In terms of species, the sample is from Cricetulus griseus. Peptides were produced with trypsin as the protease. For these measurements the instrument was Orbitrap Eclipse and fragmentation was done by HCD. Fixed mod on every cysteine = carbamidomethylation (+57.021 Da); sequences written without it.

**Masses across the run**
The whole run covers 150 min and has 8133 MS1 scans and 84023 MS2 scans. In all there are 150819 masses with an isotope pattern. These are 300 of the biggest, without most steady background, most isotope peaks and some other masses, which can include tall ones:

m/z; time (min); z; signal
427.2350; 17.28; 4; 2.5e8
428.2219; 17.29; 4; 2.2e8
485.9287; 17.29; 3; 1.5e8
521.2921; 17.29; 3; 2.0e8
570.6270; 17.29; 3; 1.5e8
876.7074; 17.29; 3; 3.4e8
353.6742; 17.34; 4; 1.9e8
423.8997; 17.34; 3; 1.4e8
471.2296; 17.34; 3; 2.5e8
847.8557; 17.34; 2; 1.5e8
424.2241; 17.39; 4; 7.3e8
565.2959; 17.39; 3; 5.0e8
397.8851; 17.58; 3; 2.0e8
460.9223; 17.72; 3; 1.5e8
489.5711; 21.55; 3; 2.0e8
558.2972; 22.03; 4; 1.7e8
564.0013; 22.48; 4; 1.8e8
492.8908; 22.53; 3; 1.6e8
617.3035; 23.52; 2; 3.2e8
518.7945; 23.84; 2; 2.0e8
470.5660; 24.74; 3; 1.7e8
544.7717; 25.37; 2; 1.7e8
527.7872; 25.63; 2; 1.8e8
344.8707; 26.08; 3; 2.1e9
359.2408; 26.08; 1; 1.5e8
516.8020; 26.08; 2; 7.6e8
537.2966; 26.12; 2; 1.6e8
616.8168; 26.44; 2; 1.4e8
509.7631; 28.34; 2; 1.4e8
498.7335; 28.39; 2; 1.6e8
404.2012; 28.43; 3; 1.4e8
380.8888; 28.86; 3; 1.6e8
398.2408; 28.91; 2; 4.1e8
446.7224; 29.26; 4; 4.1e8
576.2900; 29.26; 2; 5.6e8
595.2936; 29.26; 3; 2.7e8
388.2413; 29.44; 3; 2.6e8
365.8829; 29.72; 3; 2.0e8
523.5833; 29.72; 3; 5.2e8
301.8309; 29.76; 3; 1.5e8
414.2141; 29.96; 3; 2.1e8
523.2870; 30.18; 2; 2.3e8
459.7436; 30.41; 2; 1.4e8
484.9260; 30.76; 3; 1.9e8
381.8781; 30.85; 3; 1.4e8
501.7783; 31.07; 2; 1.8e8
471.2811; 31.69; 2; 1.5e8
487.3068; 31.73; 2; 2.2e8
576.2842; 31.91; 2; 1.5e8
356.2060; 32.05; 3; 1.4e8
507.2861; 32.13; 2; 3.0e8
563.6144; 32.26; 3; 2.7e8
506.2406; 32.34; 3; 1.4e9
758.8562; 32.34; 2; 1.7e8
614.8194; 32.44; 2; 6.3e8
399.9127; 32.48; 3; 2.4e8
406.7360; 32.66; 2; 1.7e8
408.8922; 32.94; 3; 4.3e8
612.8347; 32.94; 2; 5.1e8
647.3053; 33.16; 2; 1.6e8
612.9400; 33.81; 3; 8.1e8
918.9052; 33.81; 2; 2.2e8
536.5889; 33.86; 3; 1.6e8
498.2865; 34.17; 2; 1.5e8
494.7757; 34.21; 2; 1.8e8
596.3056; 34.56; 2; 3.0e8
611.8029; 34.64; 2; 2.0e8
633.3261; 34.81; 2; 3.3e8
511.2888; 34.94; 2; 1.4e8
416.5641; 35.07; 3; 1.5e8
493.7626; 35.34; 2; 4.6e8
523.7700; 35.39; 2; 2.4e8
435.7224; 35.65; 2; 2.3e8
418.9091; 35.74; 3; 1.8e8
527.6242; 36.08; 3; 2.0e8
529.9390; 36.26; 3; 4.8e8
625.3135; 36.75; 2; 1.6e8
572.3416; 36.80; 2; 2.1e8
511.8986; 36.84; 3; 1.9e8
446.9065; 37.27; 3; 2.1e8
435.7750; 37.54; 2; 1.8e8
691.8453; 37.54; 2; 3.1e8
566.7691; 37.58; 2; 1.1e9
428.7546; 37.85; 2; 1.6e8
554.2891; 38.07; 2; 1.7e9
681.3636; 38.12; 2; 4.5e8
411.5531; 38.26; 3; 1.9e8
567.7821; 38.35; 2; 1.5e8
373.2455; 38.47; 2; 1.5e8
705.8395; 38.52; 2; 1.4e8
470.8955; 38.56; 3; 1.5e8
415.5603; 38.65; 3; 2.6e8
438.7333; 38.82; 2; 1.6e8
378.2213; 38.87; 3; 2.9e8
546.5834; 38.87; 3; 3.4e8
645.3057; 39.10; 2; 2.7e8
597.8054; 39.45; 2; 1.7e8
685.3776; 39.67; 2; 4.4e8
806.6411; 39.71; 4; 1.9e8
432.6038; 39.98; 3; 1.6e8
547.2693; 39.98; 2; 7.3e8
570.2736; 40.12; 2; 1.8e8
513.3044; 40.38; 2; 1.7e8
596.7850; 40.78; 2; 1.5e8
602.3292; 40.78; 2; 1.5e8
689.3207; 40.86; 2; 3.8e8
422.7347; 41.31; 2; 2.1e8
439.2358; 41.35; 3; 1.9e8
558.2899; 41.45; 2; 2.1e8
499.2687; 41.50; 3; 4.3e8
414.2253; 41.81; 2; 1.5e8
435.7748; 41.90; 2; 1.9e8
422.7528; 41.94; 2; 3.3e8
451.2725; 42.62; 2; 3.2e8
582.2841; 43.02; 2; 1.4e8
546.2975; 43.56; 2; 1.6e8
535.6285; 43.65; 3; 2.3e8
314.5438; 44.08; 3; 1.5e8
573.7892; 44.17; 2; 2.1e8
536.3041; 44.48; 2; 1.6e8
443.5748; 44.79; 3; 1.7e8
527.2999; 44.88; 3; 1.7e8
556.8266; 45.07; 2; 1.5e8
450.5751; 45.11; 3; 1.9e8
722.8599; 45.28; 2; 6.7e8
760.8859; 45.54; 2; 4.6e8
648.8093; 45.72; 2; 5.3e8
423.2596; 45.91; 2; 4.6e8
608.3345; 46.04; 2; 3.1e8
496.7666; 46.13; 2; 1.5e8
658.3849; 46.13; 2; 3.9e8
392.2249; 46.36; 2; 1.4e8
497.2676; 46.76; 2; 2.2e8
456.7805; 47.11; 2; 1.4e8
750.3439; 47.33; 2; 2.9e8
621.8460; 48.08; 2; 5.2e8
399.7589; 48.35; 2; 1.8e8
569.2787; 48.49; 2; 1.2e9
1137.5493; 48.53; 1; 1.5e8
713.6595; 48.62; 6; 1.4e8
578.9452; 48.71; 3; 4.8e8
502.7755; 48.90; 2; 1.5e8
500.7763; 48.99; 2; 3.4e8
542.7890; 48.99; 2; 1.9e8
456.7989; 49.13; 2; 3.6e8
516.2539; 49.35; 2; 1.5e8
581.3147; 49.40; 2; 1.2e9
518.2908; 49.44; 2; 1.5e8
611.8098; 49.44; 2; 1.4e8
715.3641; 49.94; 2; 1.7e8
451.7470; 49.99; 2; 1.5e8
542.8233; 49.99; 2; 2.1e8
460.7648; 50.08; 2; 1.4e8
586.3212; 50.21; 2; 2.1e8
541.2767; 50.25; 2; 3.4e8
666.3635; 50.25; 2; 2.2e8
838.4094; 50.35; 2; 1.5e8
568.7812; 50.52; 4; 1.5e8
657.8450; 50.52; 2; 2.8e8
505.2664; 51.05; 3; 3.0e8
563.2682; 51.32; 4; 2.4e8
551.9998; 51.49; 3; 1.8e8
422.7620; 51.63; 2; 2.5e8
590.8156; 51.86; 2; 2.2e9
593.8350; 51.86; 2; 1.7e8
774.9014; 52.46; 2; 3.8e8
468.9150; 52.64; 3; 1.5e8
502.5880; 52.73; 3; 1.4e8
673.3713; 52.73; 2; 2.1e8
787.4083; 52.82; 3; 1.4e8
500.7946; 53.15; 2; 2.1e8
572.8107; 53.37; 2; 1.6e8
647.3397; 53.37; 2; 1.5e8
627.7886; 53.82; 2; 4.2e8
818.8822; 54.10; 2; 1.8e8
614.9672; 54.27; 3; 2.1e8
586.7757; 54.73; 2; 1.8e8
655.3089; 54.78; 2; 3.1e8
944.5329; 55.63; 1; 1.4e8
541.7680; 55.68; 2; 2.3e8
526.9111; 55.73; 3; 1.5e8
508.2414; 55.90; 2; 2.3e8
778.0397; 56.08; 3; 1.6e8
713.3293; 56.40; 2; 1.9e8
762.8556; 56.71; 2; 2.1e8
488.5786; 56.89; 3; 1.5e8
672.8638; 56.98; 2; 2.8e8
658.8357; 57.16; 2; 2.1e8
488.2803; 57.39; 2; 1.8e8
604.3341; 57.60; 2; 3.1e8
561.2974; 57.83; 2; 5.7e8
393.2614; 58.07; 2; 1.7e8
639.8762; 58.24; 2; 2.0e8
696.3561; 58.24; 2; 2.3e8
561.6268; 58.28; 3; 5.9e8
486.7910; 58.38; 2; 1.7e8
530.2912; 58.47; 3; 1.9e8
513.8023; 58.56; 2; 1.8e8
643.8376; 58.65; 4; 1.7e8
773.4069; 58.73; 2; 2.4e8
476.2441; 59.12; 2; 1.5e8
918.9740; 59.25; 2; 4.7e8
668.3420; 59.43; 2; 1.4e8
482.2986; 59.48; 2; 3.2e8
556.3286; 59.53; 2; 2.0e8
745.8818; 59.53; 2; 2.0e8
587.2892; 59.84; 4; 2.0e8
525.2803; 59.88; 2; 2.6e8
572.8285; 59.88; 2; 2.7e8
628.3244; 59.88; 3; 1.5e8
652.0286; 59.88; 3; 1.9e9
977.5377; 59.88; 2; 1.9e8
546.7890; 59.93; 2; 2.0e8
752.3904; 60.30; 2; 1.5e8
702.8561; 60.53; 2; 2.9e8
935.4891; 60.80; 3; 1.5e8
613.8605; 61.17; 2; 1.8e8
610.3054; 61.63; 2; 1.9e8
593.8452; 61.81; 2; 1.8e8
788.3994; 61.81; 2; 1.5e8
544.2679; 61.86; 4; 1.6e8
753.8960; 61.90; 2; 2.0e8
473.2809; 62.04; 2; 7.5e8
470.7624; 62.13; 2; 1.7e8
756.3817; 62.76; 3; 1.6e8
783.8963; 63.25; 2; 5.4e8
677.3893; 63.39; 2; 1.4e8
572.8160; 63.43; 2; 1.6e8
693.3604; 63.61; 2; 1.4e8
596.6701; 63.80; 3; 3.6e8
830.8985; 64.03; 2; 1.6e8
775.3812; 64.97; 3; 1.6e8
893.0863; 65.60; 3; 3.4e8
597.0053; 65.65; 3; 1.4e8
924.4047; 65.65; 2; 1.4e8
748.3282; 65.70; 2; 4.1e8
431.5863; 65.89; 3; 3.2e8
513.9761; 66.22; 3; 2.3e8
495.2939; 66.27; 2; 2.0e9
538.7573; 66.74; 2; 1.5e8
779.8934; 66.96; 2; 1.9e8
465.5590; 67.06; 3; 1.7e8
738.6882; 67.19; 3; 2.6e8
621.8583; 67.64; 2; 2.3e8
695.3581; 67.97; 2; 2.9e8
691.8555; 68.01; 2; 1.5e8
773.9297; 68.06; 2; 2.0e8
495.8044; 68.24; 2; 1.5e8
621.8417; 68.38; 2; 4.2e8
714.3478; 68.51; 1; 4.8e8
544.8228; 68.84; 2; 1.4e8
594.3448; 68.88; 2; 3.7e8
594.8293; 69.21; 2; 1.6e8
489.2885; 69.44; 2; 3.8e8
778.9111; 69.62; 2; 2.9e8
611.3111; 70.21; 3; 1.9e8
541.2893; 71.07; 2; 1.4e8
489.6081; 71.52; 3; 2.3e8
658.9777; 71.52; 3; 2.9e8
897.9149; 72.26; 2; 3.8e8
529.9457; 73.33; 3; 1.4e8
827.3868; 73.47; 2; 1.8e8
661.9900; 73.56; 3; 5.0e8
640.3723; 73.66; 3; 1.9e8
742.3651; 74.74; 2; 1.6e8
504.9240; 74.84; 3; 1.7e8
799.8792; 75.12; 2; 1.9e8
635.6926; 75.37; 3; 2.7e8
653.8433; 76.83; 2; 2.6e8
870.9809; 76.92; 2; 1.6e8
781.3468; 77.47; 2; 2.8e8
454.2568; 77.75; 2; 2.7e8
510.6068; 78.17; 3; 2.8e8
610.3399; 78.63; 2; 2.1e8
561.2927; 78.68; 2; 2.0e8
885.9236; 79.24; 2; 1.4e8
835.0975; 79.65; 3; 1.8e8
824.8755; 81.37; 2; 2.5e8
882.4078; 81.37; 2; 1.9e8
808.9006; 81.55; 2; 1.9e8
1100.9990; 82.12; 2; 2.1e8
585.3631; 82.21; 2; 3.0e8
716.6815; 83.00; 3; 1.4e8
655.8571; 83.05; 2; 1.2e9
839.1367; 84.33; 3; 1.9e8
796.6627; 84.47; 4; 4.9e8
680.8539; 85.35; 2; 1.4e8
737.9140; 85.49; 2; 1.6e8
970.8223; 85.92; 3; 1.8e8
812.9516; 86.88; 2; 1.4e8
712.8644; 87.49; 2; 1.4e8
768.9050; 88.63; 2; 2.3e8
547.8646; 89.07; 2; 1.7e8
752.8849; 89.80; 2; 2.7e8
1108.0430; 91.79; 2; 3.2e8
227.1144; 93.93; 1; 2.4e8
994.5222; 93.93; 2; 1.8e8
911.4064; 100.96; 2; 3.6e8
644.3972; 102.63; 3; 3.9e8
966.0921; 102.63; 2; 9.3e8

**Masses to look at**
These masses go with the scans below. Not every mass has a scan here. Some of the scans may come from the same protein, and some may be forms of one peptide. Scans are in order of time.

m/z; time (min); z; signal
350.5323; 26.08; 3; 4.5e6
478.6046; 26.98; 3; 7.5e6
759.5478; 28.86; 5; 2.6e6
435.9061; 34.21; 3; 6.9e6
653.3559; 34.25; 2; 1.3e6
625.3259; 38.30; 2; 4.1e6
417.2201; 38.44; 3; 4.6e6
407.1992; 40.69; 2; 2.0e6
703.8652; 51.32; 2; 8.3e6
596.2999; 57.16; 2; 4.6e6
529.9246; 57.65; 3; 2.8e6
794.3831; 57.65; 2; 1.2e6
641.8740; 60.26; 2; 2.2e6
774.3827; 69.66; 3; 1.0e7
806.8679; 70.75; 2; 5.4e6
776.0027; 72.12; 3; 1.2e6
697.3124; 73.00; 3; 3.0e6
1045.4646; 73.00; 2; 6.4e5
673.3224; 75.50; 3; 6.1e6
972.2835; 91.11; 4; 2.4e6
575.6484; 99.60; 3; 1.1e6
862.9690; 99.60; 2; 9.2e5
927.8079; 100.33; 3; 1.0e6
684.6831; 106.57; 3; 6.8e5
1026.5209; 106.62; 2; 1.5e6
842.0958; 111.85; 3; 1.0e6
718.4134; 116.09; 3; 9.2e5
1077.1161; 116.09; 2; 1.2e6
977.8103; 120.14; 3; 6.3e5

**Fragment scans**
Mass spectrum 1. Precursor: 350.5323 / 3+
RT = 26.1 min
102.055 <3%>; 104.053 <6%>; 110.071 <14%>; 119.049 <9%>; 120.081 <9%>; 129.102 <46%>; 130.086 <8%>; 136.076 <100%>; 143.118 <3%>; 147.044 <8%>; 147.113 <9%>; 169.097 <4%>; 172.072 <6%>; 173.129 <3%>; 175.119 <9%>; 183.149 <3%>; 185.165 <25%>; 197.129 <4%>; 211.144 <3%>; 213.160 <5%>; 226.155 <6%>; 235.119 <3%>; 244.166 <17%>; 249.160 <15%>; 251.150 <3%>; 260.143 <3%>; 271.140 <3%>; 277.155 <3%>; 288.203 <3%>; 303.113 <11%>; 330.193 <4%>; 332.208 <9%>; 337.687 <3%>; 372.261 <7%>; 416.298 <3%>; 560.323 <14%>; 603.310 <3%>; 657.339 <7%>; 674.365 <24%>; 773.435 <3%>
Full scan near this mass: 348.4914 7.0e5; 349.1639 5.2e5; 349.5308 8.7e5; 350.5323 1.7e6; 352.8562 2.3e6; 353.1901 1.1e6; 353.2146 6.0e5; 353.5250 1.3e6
Explained peaks:
147.113 → y1
244.166 → y2
372.261 → y3
560.323 → y5
674.365 → y6
337.687 → y6++
773.435 → y7
277.155 → b2
129.102 → y1-H2O
130.086 → y1-NH3
226.155 → y2-H2O
657.339 → y6-NH3
249.160 → a2
172.072 → int NG
185.165 → int LV-CO
213.160 → int LV
260.143 → int MK
271.140 → int VNG
303.113 → int NGM
104.053 → imm(M)
136.076 → imm(Y)
Possible identities: {"YLVNGMKPK": "secure"}

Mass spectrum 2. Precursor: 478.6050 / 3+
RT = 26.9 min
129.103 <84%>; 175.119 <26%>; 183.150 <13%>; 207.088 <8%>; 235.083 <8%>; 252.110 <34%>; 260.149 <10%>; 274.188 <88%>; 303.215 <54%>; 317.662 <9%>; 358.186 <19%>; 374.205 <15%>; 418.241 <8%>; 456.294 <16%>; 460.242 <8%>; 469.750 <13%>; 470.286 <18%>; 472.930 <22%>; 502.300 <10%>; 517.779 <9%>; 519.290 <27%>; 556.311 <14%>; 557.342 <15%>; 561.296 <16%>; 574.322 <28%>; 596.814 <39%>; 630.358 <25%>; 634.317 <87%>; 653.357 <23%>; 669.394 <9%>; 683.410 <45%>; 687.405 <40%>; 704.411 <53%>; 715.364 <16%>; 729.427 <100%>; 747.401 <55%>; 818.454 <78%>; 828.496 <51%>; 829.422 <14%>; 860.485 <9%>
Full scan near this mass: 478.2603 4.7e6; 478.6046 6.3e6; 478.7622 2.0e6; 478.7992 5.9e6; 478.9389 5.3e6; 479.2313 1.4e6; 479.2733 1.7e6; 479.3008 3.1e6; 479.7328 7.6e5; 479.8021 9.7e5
Explained peaks:
175.119 → y1
303.215 → y2
418.241 → y3
519.290 → y4
260.149 → y4++
634.317 → y5
317.662 → y5++
747.401 → y6
374.205 → y6++
860.485 → y7
517.779 → y9++
561.296 → y10++
596.814 → y11++
653.357 → y12++
574.322 → b6
687.405 → b7
556.311 → b6-H2O
669.394 → b7-H2O
472.930 → prec-NH3+++
Possible identities: {"KLASSSLLDTDKR": "secure"}
Probably co-isolated: KVVQLDVR (2+, m/z 478.80): y2 274.188, y4 502.300, y5 630.358, b6 683.410, y6 729.427, y7 828.496

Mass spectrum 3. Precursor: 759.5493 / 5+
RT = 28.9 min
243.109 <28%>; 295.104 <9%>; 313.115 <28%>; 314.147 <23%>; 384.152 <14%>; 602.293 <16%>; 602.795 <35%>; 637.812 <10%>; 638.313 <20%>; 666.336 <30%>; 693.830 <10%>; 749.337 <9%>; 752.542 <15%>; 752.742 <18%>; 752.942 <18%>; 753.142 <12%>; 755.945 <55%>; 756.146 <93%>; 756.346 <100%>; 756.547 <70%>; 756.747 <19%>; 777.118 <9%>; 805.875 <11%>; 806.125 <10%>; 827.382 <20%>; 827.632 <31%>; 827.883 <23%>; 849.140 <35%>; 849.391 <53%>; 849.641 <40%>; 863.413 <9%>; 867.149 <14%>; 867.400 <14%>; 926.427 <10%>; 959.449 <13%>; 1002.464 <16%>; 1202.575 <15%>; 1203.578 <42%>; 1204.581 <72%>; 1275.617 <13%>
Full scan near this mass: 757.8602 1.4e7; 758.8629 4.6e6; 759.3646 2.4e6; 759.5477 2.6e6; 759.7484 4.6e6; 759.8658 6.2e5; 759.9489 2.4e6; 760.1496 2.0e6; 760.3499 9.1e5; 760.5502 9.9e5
Explained peaks: no assignments
Possible identities: no peptide assigned

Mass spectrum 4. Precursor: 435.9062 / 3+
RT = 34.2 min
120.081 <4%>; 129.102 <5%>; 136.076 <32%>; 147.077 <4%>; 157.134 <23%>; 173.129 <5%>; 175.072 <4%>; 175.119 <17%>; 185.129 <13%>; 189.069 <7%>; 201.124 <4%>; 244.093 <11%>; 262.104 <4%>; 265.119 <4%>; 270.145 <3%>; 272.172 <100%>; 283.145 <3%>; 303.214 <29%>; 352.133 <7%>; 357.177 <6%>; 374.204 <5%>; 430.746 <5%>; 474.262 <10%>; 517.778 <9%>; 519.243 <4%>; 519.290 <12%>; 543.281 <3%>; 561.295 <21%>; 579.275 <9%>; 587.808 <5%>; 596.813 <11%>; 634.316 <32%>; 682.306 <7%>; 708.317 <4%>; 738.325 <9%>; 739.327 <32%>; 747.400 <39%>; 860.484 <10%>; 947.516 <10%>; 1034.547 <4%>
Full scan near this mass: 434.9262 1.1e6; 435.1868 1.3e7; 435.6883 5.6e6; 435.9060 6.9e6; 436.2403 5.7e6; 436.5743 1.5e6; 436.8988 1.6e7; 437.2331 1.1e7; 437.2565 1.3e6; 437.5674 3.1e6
Compared with scan 2, this peptide measures about 128.10 Da lighter. The peaks in common include that scan's y4, y5, y6, y6++, y7, y9++, y10++ and y11++.
Explained peaks:
175.119 → y1
303.214 → y2
519.290 → y4
634.316 → y5
747.400 → y6
374.204 → y6++
860.484 → y7
430.746 → y7++
947.516 → y8
474.262 → y8++
1034.547 → y9
517.778 → y9++
561.295 → y10++
596.813 → y11++
185.129 → b2
587.808 → y11-H2O++
157.134 → a2
147.077 → int SS-CO
173.129 → int SL-CO
175.072 → int SS
201.124 → int SL
244.093 → int SSS-H2O
262.104 → int SSS
Possible identities: {"LASSSLLDTDKR": "secure"}

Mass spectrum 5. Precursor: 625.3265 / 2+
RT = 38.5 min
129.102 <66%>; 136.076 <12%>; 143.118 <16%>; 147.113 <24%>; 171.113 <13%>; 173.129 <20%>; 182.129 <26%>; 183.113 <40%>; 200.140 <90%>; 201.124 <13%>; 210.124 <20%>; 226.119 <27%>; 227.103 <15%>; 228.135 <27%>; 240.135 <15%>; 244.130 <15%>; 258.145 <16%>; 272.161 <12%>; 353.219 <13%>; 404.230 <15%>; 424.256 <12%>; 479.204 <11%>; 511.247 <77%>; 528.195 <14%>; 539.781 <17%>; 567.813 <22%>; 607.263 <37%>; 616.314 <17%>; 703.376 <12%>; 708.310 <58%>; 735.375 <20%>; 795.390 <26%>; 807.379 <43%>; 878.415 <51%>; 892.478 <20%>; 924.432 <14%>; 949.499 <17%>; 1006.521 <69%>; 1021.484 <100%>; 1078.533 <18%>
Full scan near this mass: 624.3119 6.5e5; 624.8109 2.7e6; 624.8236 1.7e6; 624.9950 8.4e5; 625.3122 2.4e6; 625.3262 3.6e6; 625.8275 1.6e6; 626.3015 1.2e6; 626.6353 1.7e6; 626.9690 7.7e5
Explained peaks:
147.113 → y1
892.478 → y8
949.499 → y9
1006.521 → y10
567.813 → y11++
244.130 → b2
129.102 → y1-H2O
226.119 → b2-H2O
227.103 → b2-NH3
616.314 → prec-H2O++
Possible identities: {"DKGGPEFTSALK": "probable"}
Probably co-isolated: AVSIAVTGAGSCR (2+, m/z 624.82): b2 171.113, b3 258.145, y4 479.204, y6 607.263, y7 708.310, y8 807.379, y9 878.415, y11 1078.533

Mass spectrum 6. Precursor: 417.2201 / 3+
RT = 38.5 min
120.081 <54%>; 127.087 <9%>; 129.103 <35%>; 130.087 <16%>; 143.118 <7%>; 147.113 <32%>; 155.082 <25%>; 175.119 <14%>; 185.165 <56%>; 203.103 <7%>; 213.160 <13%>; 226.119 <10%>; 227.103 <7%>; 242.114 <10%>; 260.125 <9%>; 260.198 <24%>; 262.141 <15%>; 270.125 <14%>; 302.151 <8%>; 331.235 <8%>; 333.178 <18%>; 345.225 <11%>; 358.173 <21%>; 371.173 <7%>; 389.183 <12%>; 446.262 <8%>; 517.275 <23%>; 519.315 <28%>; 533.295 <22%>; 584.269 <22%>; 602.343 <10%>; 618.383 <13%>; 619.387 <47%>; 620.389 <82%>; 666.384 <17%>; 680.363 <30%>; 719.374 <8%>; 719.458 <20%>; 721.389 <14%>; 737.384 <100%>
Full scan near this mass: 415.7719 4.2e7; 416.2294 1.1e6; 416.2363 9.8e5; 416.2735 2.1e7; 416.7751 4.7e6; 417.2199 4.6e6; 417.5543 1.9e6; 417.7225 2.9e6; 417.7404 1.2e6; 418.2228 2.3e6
Explained peaks:
147.113 → y1
260.198 → y2
331.235 → y3
519.315 → y5
666.384 → y6
358.173 → b4
584.269 → b6
129.103 → y1-H2O
130.087 → y1-NH3
226.119 → b2-H2O
227.103 → b2-NH3
242.114 → int TSA-H2O
260.125 → int TSA
120.081 → imm(F)
Possible identities: {"DKGGPEFTSALK": "secure"}

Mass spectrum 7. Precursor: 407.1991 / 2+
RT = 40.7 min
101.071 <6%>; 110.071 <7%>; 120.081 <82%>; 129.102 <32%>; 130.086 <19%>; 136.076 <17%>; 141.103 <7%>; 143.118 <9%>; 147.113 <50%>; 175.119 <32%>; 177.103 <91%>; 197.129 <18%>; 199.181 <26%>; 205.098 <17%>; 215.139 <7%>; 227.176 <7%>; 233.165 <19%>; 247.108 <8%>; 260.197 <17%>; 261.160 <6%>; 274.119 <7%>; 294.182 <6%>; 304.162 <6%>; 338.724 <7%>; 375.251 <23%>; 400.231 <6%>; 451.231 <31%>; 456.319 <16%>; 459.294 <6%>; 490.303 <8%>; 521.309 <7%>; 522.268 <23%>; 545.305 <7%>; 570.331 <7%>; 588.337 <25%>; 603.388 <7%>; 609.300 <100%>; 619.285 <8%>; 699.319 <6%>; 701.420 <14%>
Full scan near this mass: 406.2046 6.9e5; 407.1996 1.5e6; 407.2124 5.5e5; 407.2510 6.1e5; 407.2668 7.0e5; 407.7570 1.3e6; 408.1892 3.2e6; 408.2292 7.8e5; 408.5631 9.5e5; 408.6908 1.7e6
Explained peaks:
175.119 → y1
304.162 → y2
451.231 → y3
522.268 → y4
609.300 → y5
205.098 → b2
274.119 → b3-H2O
177.103 → a2
120.081 → imm(F)
Possible identities: {"GFSAFER": "secure"}

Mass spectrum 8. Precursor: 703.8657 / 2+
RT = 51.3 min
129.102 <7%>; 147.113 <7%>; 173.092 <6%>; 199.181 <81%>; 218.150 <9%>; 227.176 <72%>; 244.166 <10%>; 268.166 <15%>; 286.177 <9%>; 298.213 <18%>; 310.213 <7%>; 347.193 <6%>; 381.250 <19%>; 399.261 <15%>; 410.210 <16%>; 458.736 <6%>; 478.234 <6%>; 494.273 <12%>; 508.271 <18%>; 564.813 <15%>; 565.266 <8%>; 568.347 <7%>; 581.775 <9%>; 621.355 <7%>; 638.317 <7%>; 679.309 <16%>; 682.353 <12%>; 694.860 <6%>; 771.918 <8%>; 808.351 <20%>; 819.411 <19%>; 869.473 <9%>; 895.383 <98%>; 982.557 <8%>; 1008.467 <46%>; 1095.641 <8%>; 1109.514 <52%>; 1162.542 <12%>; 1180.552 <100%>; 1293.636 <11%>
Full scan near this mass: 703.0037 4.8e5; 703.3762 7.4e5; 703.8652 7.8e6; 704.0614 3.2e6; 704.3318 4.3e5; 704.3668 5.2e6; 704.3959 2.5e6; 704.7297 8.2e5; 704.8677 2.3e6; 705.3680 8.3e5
Explained peaks:
147.113 → y1
218.150 → y2
347.193 → y3
478.234 → y4
565.266 → y5
679.309 → y6
808.351 → y7
895.383 → y8
1008.467 → y9
1109.514 → y10
1180.552 → y11
1293.636 → y12
227.176 → b2
298.213 → b3
399.261 → b4
129.102 → y1-H2O
1162.542 → y11-H2O
581.775 → y11-H2O++
638.317 → y12-H2O++
381.250 → b4-H2O
199.181 → a2
694.860 → prec-H2O++
173.092 → int AT
268.166 → int LAT-H2O
286.177 → int LAT
Possible identities: {"ILATLSENSMEAK": "secure"}

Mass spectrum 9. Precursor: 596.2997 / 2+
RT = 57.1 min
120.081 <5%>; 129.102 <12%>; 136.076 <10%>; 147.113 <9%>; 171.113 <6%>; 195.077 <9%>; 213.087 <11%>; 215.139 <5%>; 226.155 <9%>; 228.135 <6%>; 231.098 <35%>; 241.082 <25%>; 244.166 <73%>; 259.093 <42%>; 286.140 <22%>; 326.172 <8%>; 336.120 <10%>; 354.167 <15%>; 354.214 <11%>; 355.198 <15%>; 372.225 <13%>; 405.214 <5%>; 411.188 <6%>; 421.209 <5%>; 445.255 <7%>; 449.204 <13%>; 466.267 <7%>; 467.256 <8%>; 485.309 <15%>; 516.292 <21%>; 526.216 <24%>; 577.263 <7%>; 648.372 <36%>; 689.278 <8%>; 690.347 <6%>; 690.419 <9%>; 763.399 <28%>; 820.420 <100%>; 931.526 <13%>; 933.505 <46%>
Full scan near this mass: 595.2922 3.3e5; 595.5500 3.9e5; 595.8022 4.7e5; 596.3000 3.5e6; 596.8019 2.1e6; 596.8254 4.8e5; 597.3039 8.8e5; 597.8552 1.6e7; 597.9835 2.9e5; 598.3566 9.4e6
Explained peaks:
147.113 → y1
244.166 → y2
372.225 → y3
485.309 → y4
648.372 → y5
763.399 → y6
820.420 → y7
933.505 → y8
467.256 → y8++
259.093 → b2
129.102 → y1-H2O
226.155 → y2-H2O
354.214 → y3-H2O
355.198 → y3-NH3
241.082 → b2-H2O
354.167 → b3-H2O
411.188 → b4-H2O
526.216 → b5-H2O
689.278 → b6-H2O
231.098 → a2
171.113 → int LG
286.140 → int LGD
336.120 → int GDY
405.214 → int YLQ
449.204 → int LGDY
136.076 → imm(Y)
Possible identities: {"EELGDYLQPK": "secure"}

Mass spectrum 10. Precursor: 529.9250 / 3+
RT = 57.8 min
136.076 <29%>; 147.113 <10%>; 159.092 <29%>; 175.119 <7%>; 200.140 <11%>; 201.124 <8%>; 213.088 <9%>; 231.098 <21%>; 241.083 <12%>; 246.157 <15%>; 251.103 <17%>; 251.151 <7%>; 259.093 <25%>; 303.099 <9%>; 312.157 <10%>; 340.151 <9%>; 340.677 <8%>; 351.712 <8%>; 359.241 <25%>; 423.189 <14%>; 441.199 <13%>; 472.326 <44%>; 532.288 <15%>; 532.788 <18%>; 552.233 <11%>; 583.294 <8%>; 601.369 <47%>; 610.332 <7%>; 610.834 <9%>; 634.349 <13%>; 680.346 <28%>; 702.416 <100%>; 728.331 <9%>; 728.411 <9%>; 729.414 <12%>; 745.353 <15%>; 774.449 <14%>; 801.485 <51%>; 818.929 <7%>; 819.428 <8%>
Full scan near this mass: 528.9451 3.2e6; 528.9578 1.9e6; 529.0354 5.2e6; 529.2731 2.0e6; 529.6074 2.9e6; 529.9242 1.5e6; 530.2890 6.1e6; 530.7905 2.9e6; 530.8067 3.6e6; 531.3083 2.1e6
Explained peaks:
147.113 → y1
583.294 → y5
680.346 → y6
340.677 → y6++
745.353 → b6
200.140 → y2-H2O
201.124 → y2-NH3
728.331 → b6-NH3
136.076 → imm(Y)
Possible identities: {"KLEMENYPSFMAK": "probable"}

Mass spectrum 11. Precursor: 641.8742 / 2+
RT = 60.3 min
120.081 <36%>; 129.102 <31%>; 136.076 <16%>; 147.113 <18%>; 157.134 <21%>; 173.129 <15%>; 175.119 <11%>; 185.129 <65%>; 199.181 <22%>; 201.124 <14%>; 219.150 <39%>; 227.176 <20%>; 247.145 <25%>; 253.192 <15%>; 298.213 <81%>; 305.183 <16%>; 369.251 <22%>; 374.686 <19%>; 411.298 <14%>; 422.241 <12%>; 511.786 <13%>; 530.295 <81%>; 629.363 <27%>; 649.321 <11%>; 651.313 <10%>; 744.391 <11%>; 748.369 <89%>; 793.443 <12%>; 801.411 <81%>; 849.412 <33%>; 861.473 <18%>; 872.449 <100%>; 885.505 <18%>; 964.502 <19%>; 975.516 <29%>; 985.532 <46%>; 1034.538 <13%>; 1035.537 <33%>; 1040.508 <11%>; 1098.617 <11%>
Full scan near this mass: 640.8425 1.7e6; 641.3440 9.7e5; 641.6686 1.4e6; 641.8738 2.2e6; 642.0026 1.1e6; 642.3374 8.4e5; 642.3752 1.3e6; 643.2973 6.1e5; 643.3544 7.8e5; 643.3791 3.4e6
Explained peaks:
147.113 → y1
305.183 → y3
530.295 → y5
629.363 → y6
744.391 → y7
801.411 → y8
872.449 → y9
985.532 → y10
1098.617 → y11
185.129 → b2
298.213 → b3
411.298 → b4
129.102 → y1-H2O
157.134 → a2
199.181 → int LL-CO
227.176 → int LL
Possible identities: {"ALLLAGDVPQTGK": "secure"}
Probably co-isolated: KVYEEVLNVTPNDGFAK (3+, m/z 641.67): y4 422.241, b5 649.321, y6 651.313, y7 748.369, y8 849.412, b7 861.473, b8 975.516

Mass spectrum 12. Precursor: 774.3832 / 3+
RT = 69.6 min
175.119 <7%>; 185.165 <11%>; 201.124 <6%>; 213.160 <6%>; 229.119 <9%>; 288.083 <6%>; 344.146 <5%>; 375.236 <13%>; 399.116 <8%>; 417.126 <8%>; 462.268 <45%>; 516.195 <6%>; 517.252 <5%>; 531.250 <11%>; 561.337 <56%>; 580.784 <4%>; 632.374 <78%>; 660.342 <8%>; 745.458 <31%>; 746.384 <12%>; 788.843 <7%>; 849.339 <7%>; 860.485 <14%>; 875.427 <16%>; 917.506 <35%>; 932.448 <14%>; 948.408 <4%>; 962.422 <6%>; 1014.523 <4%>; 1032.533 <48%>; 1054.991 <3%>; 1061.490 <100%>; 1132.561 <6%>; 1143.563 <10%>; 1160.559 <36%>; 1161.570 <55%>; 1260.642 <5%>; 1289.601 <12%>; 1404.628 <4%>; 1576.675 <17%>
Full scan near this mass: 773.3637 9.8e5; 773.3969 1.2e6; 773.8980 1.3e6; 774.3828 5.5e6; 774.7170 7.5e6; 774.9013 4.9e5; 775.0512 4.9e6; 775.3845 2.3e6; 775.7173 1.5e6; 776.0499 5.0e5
Explained peaks:
175.119 → y1
375.236 → y3
462.268 → y4
561.337 → y5
632.374 → y6
745.458 → y7
860.485 → y8
917.506 → y9
1032.533 → y10
1161.570 → y11
1260.642 → y12
1054.991 → y19++
213.160 → b2
746.384 → b6
875.427 → b7
932.448 → b8
1061.490 → b9
531.250 → b9++
1160.559 → b10
580.784 → b10++
1289.601 → b11
1404.628 → b12
1576.675 → b14
788.843 → b14++
1014.523 → y10-H2O
1143.563 → y11-H2O
185.165 → a2
1132.561 → a10
201.124 → int SI
229.119 → int ID
288.083 → int DGD
344.146 → int VED
417.126 → int EDGD
Possible identities: {"VIDRFDEGEVEDGDLAVSSIR": "secure"}

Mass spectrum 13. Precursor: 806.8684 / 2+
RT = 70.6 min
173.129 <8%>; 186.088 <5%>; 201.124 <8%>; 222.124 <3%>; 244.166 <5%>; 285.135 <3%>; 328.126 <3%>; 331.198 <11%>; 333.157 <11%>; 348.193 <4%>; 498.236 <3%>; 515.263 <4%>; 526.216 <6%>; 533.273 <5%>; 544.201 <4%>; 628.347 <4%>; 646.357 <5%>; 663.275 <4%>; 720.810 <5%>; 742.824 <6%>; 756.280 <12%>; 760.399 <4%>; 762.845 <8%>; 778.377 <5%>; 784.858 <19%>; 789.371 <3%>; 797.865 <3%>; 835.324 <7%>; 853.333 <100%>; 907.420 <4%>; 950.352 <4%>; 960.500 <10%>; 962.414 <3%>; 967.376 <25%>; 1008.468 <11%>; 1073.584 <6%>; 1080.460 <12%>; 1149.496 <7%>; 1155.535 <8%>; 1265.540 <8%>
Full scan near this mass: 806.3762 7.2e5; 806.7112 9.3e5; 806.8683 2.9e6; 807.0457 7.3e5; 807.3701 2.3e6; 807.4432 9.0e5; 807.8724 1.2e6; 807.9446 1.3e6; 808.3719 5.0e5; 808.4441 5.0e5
Explained peaks:
328.126 → y3
544.201 → y5
756.280 → y7
853.333 → y8
967.376 → y9
1080.460 → y10
1265.540 → y12
201.124 → b2
348.193 → b3
533.273 → b5
646.357 → b6
760.399 → b7
835.324 → y8-H2O
950.352 → y9-NH3
515.263 → b5-H2O
628.347 → b6-H2O
173.129 → a2
797.865 → prec-H2O++
186.088 → int GQ
333.157 → int FGQ
526.216 → int PPDTD
663.275 → int PPDTDH
Possible identities: {"SLFGQLNPPDTDHGD": "secure"}
Probably co-isolated: FHVGSYGDTGQLFTESCSISPK (3+, m/z 806.38): y2 244.166, b2 285.135, y3 331.198, y7 778.377, y8 907.420, y9 1008.468, b11 1149.496, y10 1155.535

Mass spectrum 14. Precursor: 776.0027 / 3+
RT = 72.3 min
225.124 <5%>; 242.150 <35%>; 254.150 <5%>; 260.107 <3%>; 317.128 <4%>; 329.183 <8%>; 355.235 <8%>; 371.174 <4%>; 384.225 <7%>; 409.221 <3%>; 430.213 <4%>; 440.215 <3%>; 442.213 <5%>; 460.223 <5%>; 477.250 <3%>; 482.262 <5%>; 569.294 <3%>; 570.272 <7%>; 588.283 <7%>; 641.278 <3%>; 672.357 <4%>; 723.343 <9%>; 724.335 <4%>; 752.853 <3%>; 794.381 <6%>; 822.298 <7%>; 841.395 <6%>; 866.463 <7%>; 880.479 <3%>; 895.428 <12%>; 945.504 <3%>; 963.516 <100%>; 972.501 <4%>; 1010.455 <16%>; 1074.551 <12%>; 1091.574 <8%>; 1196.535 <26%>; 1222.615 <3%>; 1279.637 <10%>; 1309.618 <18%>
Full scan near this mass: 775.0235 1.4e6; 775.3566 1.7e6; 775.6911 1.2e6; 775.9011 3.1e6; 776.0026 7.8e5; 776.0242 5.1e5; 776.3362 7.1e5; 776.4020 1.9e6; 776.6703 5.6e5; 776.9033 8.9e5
Explained peaks:
641.278 → y5
841.395 → y7
752.853 → y13++
822.298 → b6
794.381 → b14-H3PO4++
Possible identities: {"RHS(ph)TEMPGFSFQSISDYEK": "uncertain", "RHST(ph)EMPGFSFQSISDYEK": "outside chance"}
The peaks do not settle the modification site.

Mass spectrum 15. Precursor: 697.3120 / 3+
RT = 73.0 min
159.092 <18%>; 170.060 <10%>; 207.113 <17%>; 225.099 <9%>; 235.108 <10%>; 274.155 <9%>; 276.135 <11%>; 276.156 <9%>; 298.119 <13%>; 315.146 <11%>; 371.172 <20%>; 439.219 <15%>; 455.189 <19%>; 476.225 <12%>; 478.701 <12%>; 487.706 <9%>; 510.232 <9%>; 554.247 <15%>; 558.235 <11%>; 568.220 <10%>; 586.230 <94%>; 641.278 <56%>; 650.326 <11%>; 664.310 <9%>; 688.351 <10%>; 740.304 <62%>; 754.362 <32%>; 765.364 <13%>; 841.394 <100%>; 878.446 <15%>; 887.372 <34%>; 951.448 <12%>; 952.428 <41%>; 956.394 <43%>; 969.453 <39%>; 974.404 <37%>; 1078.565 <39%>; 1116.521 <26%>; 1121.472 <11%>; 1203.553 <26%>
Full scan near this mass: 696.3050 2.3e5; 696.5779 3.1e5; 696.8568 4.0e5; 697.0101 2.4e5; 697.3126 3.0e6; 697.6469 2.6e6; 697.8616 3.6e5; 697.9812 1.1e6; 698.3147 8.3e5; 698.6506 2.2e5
Explained peaks:
276.156 → y2
439.219 → y3
554.247 → y4
641.278 → y5
754.362 → y6
841.394 → y7
969.453 → y8
1116.521 → y9
1203.553 → y10
225.099 → b2
455.189 → b4
586.230 → b5
740.304 → b7
887.372 → b8
974.404 → b9
487.706 → b9++
1121.472 → b10
951.448 → y8-H2O
952.428 → y8-NH3
476.225 → y8-H2O++
568.220 → b5-H2O
956.394 → b9-H2O
478.701 → b9-H2O++
558.235 → a5
207.113 → int FS-CO
235.108 → int FS
276.135 → int FQ
510.232 → int FSFQ
664.310 → int PGFSFQ
Possible identities: {"HSTEMPGFSFQSISDYEK": "secure"}

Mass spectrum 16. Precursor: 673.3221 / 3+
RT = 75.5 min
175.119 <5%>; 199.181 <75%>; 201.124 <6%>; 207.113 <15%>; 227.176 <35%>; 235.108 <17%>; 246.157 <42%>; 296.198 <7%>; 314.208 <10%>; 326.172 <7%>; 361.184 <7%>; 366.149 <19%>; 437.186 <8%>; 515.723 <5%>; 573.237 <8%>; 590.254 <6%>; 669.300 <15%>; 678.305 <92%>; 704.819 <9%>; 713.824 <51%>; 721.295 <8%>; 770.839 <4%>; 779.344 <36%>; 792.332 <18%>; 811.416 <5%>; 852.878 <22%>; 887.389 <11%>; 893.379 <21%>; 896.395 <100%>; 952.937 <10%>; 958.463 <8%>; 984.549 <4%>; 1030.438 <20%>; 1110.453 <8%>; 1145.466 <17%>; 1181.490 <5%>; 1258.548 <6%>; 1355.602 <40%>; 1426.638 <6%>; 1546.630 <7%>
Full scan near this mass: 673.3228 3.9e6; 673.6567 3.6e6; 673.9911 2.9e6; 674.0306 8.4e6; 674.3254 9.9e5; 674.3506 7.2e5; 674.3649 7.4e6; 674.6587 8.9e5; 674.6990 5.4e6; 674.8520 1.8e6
Explained peaks:
175.119 → y1
246.157 → y2
361.184 → y3
590.254 → y5
721.295 → y6
792.332 → y7
893.379 → y8
1030.438 → y9
515.723 → y9++
1145.466 → y10
573.237 → y10++
1258.548 → y11
1355.602 → y12
678.305 → y12++
1426.638 → y13
713.824 → y13++
779.344 → y14++
852.878 → y15++
896.395 → y16++
952.937 → y17++
227.176 → b2
314.208 → b3
669.300 → y12-H2O++
704.819 → y13-H2O++
887.389 → y16-H2O++
296.198 → b3-H2O
199.181 → a2
201.124 → int LS
207.113 → int SF-CO
235.108 → int SF
326.172 → int PID
366.149 → int SFM
437.186 → int SFMA
Possible identities: {"LLSFMAPIDHTAMNDDAR": "secure"}

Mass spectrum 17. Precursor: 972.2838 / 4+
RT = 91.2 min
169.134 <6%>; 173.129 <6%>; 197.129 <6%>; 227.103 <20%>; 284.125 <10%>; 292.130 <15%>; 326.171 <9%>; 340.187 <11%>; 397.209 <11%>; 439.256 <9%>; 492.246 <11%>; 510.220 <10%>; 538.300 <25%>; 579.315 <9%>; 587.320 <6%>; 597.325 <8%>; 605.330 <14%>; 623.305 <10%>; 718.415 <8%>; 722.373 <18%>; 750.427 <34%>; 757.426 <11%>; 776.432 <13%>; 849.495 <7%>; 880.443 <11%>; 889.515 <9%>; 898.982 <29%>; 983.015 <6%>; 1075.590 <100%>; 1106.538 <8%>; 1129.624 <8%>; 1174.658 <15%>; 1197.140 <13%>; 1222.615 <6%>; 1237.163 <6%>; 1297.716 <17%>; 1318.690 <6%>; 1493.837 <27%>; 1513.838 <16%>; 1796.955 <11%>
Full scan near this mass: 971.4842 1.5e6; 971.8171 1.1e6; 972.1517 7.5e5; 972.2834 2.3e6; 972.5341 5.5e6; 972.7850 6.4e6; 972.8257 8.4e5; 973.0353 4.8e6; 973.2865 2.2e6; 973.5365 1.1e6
Explained peaks:
750.427 → y7
849.495 → y8
1075.590 → y10
538.300 → y10++
1174.658 → y11
1513.838 → y14
757.426 → y14++
1796.955 → y17
898.982 → y17++
1197.140 → y23++
492.246 → b4
605.330 → b5
718.415 → b6
1129.624 → b10
1297.716 → b12
1493.837 → b14
579.315 → y11-NH3++
587.320 → b5-H2O
173.129 → a2
169.134 → int PV-CO
197.129 → int PV
227.103 → int PE
284.125 → int PGE
292.130 → int YQ
326.171 → int VPE
340.187 → int PEI
397.209 → int PVAE
439.256 → int PEIV
510.220 → int PGEPE
597.325 → int PVAESL
623.305 → int PGEPEI
Possible identities: {"SIYQILGKPEPAPVPVAESLPGEPEIVPEVPANAHLK": "probable"}

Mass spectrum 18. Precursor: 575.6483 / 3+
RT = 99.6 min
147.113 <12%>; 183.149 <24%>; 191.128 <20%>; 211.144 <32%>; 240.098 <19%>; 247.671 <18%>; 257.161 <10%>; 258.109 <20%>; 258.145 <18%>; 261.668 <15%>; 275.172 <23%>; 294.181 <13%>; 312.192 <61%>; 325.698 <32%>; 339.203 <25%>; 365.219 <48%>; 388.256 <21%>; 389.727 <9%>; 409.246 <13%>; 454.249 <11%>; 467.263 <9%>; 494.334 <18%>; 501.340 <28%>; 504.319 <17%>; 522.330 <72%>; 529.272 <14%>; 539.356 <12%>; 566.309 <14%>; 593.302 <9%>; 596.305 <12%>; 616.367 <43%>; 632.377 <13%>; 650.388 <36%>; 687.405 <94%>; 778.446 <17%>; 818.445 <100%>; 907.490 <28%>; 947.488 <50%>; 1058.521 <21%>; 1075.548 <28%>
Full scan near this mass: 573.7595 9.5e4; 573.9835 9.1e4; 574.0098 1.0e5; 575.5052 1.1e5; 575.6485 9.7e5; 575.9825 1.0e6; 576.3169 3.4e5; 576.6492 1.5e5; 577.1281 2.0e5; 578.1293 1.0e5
Explained peaks:
147.113 → y1
275.172 → y2
388.256 → y3
501.340 → y4
616.367 → y5
687.405 → y6
818.445 → y7
947.488 → y8
1075.548 → y9
211.144 → b2
312.192 → b3
409.246 → b4
522.330 → b5
650.388 → b6
778.446 → b7
907.490 → b8
257.161 → y2-H2O
258.145 → y2-NH3
1058.521 → y9-NH3
529.272 → y9-H2O++
593.302 → y10-H2O++
294.181 → b3-H2O
504.319 → b5-H2O
632.377 → b6-H2O
183.149 → a2
494.334 → a5
240.098 → int QE-H2O
258.109 → int QE
339.203 → int PLQ
467.263 → int PLQQ
596.305 → int PLQQE
Possible identities: {"PLTPLQQEMADLLQK": "secure"}

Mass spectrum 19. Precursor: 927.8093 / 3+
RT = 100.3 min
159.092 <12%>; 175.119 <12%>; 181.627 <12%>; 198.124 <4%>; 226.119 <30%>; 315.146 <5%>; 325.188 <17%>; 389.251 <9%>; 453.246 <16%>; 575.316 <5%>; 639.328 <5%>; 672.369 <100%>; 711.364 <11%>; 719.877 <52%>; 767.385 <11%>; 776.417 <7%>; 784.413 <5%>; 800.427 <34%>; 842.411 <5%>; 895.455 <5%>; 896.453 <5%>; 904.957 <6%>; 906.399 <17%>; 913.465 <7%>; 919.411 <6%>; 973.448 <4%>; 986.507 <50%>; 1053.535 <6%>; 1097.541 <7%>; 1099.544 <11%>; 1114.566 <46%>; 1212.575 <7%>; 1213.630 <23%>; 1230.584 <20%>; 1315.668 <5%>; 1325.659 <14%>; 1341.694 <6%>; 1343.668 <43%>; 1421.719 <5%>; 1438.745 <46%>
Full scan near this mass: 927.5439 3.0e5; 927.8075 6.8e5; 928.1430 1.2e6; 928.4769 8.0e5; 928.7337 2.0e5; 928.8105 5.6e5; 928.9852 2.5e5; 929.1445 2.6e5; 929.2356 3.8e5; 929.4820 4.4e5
Explained peaks:
175.119 → y1
389.251 → y3
575.316 → y5
672.369 → y6
800.427 → y7
986.507 → y8
1114.566 → y9
1213.630 → y10
1341.694 → y11
1438.745 → y12
719.877 → y12++
776.417 → y13++
913.465 → b8
1099.544 → b9
1230.584 → b10
1343.668 → b11
1097.541 → y9-NH3
1421.719 → y12-NH3
711.364 → y12-NH3++
895.455 → b8-H2O
1212.575 → b10-H2O
1325.659 → b11-H2O
1315.668 → a11
198.124 → int PQ-CO
226.119 → int PQ
315.146 → int QW
325.188 → int PQV
453.246 → int PQVQ
639.328 → int PQVQW
767.385 → int PQVQWQ
159.092 → imm(W)
896.453 → b8-H2O iso1
Possible identities: {"EKLGDQELWMLPQVQWQPGETLR": "secure"}

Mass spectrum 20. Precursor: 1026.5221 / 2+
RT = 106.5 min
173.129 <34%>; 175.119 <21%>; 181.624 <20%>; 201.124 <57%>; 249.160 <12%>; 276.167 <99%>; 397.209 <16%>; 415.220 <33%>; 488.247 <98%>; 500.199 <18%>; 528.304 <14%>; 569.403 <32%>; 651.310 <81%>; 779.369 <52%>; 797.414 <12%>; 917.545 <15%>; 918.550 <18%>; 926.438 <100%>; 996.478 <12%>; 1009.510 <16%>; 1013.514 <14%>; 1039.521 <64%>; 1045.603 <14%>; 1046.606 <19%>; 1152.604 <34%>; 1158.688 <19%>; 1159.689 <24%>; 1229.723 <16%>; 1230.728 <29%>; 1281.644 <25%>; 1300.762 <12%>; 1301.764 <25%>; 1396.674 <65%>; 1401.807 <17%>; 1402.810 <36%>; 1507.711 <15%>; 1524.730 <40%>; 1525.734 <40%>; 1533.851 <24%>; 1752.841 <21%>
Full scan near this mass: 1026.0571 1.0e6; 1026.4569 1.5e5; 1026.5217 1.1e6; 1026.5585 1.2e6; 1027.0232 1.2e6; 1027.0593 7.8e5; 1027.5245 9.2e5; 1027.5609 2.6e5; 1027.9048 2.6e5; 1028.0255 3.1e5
Explained peaks:
175.119 → y1
276.167 → y2
488.247 → y4
651.310 → y5
779.369 → y6
926.438 → y7
1039.521 → y8
1152.604 → y9
1281.644 → y10
1396.674 → y11
1524.730 → y12
1752.841 → y14
201.124 → b2
415.220 → b4
528.304 → b5
1013.514 → b9
1507.711 → y12-NH3
397.209 → b4-H2O
173.129 → a2
1525.734 → y12 iso1
Possible identities: {"SLVDLQDELLFQYPDTR": "secure"}
Probably co-isolated: LYGNAMTAALQSNFPLLVK (2+, m/z 1026.06): y5 569.403, y8 917.545, y9 1045.603, y10 1158.688, y11 1229.723, y12 1300.762, y13 1401.807

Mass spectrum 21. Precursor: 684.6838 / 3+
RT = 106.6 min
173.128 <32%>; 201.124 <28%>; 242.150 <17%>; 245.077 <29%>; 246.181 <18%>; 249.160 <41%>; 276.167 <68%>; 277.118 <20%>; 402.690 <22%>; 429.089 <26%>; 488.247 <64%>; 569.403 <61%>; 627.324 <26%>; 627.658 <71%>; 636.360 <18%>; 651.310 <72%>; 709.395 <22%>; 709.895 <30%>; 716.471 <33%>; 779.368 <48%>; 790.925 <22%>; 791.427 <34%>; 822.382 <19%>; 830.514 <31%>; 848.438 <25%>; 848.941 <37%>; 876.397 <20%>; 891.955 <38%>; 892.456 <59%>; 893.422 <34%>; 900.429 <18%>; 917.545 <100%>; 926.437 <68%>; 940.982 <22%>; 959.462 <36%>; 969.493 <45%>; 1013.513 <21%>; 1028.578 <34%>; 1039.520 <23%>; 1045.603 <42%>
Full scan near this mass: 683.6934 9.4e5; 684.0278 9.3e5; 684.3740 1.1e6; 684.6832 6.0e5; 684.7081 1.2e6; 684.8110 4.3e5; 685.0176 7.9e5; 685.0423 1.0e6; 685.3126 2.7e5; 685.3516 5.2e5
Same neutral mass as scan 20, at another charge and at about the same time. The peaks in common include scan 20's b2, b9, y2, y4, y5, y6, y7 and y8.
Explained peaks:
276.167 → y2
488.247 → y4
651.310 → y5
779.368 → y6
926.437 → y7
1039.520 → y8
201.124 → b2
900.429 → b8
1013.513 → b9
173.128 → a2
Possible identities: {"SLVDLQDELLFQYPDTR": "secure"}
Probably co-isolated: LYGNAMTAALQSNFPLLVK (3+, m/z 684.37): y2 246.181, y5 569.403, y6 716.471, b8 822.382, y7 830.514, b9 893.422, y8 917.545, y9 1045.603

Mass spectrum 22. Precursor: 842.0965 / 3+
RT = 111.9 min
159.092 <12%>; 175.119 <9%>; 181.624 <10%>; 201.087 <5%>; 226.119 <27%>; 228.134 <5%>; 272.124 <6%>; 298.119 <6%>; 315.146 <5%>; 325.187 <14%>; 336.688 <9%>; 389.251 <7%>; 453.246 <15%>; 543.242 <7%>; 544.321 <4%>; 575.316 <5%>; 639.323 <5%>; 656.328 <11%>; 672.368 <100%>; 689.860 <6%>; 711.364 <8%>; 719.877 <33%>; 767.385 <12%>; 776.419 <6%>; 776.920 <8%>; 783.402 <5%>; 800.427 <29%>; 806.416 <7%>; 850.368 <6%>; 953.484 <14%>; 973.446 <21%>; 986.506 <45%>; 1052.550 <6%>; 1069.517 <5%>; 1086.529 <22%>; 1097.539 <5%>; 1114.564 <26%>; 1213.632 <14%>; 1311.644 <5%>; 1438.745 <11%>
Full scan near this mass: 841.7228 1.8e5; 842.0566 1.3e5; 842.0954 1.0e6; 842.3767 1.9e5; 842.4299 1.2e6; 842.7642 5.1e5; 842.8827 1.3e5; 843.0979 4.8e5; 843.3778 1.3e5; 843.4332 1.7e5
Relative to scan 19, this peptide measures about 257.14 Da lighter. The peaks in common include scan 19's y6, y7, y8, y9, y10, y12, y12++ and y13++. Moved by the same mass: that scan's b8 to 656.328 (b6 here), b10 to 973.446 (b8 here), b11 to 1086.529 (b9 here).
Explained peaks:
175.119 → y1
389.251 → y3
575.316 → y5
672.368 → y6
336.688 → y6++
800.427 → y7
986.506 → y8
1114.564 → y9
1213.632 → y10
1438.745 → y12
719.877 → y12++
776.419 → y13++
543.242 → b5
656.328 → b6
973.446 → b8
1086.529 → b9
1311.644 → b11
783.402 → y7-NH3
1097.539 → y9-NH3
711.364 → y12-NH3++
226.119 → int PQ
228.134 → int QV
315.146 → int QW
325.187 → int PQV
453.246 → int PQVQ
639.323 → int PQVQW
767.385 → int PQVQWQ
159.092 → imm(W)
776.920 → y13++ iso1
Possible identities: {"LGDQELWMLPQVQWQPGETLR": "secure"}

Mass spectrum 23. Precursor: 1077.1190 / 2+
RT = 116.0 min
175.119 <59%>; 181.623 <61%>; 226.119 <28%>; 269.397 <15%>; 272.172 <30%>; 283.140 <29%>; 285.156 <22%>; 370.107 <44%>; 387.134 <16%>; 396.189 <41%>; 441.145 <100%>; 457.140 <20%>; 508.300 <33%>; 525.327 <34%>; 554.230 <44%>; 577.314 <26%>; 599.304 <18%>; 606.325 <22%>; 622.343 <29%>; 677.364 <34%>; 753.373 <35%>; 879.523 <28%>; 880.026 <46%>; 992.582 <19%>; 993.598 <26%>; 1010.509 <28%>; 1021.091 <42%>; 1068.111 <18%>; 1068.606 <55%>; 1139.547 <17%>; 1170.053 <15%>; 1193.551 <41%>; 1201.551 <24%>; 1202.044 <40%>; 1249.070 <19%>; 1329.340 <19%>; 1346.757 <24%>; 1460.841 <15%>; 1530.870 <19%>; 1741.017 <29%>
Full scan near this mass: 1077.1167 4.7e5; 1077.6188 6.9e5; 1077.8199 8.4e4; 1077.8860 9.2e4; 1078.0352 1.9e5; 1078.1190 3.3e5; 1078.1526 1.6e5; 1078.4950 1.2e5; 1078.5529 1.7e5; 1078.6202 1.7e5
Explained peaks:
175.119 → y1
272.172 → y2
525.327 → y4
993.598 → y8
879.523 → y15++
396.189 → b4
606.325 → b6
677.364 → b7
508.300 → y4-NH3
622.343 → y5-NH3
1346.757 → y11-NH3
1530.870 → y13-NH3
1741.017 → y15-NH3
1068.111 → prec-H2O++
1068.606 → prec-NH3++
283.140 → int GPQ
880.026 → y15++ iso1
Possible identities: {"(ac)-AGPQPLALQLEQLLNPRPR": "probable"}

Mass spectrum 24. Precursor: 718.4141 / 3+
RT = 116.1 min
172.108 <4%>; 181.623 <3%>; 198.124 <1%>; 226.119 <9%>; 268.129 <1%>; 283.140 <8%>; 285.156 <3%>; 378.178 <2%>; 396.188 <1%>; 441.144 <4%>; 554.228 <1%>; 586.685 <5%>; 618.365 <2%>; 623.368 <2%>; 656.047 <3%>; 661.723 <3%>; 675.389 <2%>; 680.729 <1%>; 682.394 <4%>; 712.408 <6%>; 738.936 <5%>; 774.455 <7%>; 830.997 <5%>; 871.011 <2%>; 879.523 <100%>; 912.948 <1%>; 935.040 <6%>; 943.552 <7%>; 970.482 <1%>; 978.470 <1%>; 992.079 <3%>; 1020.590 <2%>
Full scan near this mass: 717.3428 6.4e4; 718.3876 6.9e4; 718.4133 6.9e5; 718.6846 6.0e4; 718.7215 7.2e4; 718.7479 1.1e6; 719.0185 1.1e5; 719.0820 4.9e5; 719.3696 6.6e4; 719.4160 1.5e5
Explained peaks:
618.365 → y10++
682.394 → y11++
738.936 → y12++
774.455 → y13++
830.997 → y14++
879.523 → y15++
943.552 → y16++
992.079 → y17++
661.723 → y17+++
1020.590 → y18++
680.729 → y18+++
268.129 → b3
396.188 → b4
871.011 → y15-NH3++
935.040 → y16-NH3++
378.178 → b4-H2O
712.408 → prec-H2O+++
198.124 → int PQ-CO
226.119 → int PQ
283.140 → int GPQ
Possible identities: {"(ac)-AGPQPLALQLEQLLNPRPR": "secure"}

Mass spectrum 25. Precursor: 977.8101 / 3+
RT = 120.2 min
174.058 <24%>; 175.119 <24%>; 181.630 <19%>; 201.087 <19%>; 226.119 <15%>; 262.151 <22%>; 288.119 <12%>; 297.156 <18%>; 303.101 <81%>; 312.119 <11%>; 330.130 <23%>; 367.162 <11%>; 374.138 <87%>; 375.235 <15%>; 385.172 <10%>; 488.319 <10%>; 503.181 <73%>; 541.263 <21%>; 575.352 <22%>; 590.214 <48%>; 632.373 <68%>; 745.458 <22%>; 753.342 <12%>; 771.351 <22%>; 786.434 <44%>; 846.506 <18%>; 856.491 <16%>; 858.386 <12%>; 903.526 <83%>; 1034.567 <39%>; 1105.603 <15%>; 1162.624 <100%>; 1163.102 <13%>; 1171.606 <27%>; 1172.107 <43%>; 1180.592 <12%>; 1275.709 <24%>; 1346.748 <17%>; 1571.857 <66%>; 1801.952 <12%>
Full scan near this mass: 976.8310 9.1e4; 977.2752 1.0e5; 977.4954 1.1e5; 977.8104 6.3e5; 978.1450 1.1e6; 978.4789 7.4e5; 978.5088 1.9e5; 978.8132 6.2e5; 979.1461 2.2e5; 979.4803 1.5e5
Explained peaks:
175.119 → y1
262.151 → y2
375.235 → y3
488.319 → y4
575.352 → y5
632.373 → y6
745.458 → y7
846.506 → y8
903.526 → y9
1034.567 → y10
1105.603 → y11
1162.624 → y12
1275.709 → y13
1346.748 → y14
1571.857 → y16
786.434 → y16++
1801.952 → y18
1171.606 → y24++
174.058 → b1
303.101 → b2
374.138 → b3
503.181 → b4
590.214 → b5
1163.102 → y24-NH3++
201.087 → int EA
226.119 → int PQ
288.119 → int AES
297.156 → int PQA
312.119 → int EAE-H2O
330.130 → int EAE
385.172 → int AESP
541.263 → int PASEGV
1172.107 → y24++ iso1
Possible identities: {"(ac)-MEAESPASEGVTEPQALGAMGTIGSLLSR": "secure"}

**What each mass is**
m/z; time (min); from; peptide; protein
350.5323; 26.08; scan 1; YLVNGMKPK; Aatf
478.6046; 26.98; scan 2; KLASSSLLDTDKR; Aatf
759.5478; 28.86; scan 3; unlabelled; -
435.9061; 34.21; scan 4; LASSSLLDTDKR; Aatf
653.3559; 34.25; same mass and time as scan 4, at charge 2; LASSSLLDTDKR; Aatf
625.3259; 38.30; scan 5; DKGGPEFTSALK; Aatf
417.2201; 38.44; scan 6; DKGGPEFTSALK; Aatf
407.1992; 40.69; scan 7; GFSAFER; Aatf
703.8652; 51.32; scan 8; ILATLSENSMEAK; Mrpl46
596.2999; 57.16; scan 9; EELGDYLQPK; Mrpl46
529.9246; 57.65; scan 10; KLEMENYPSFMAK; Aatf
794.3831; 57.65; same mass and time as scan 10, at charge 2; KLEMENYPSFMAK; Aatf
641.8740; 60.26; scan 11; ALLLAGDVPQTGK; Mrpl46
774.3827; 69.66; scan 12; VIDRFDEGEVEDGDLAVSSIR; Aatf
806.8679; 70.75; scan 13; SLFGQLNPPDTDHGD; Aatf
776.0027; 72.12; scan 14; RHS(ph)TEMPGFSFQSISDYEK (only a guess); Aatf, if the peptide is right
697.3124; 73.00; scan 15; HSTEMPGFSFQSISDYEK; Aatf
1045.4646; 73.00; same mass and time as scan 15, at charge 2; HSTEMPGFSFQSISDYEK; Aatf
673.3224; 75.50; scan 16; LLSFMAPIDHTAMNDDAR; Aatf
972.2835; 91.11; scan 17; SIYQILGKPEPAPVPVAESLPGEPEIVPEVPANAHLK; Aatf
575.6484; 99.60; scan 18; PLTPLQQEMADLLQK; Mrpl46
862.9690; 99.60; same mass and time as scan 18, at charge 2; PLTPLQQEMADLLQK; Mrpl46
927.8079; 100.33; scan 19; EKLGDQELWMLPQVQWQPGETLR; Mrpl46
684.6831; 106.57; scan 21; SLVDLQDELLFQYPDTR; Aatf
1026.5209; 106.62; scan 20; SLVDLQDELLFQYPDTR; Aatf
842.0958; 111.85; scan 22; LGDQELWMLPQVQWQPGETLR; Mrpl46
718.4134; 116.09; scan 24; (ac)-AGPQPLALQLEQLLNPRPR; Aatf
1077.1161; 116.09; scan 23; (ac)-AGPQPLALQLEQLLNPRPR; Aatf
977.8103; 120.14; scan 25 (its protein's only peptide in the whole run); (ac)-MEAESPASEGVTEPQALGAMGTIGSLLSR; Slc35f2 (rests on one peptide)

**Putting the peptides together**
- Scans 1, 2, 4, 5, 6, 7, 10, 12, 13, 15, 16, 17, 20, 21, 23 and 24: 13 peptides of Apoptosis antagonizing transcription factor (Aatf, A0A8C2LHT3). These scans cover residues 2-20, 36-69, 152-169, 273-284, 296-321, 349-361, 391-397, 422-458, 530-547 and 553-567 of its 567 residues. Scan 14 may belong here too.
- Scans 8, 9, 11, 18, 19 and 22: 6 peptides of Large ribosomal subunit protein mL46 (Mrpl46, A0A8C2LH65). These scans cover residues 62-76, 164-186, 192-204, 237-249 and 259-268 of its 280 residues.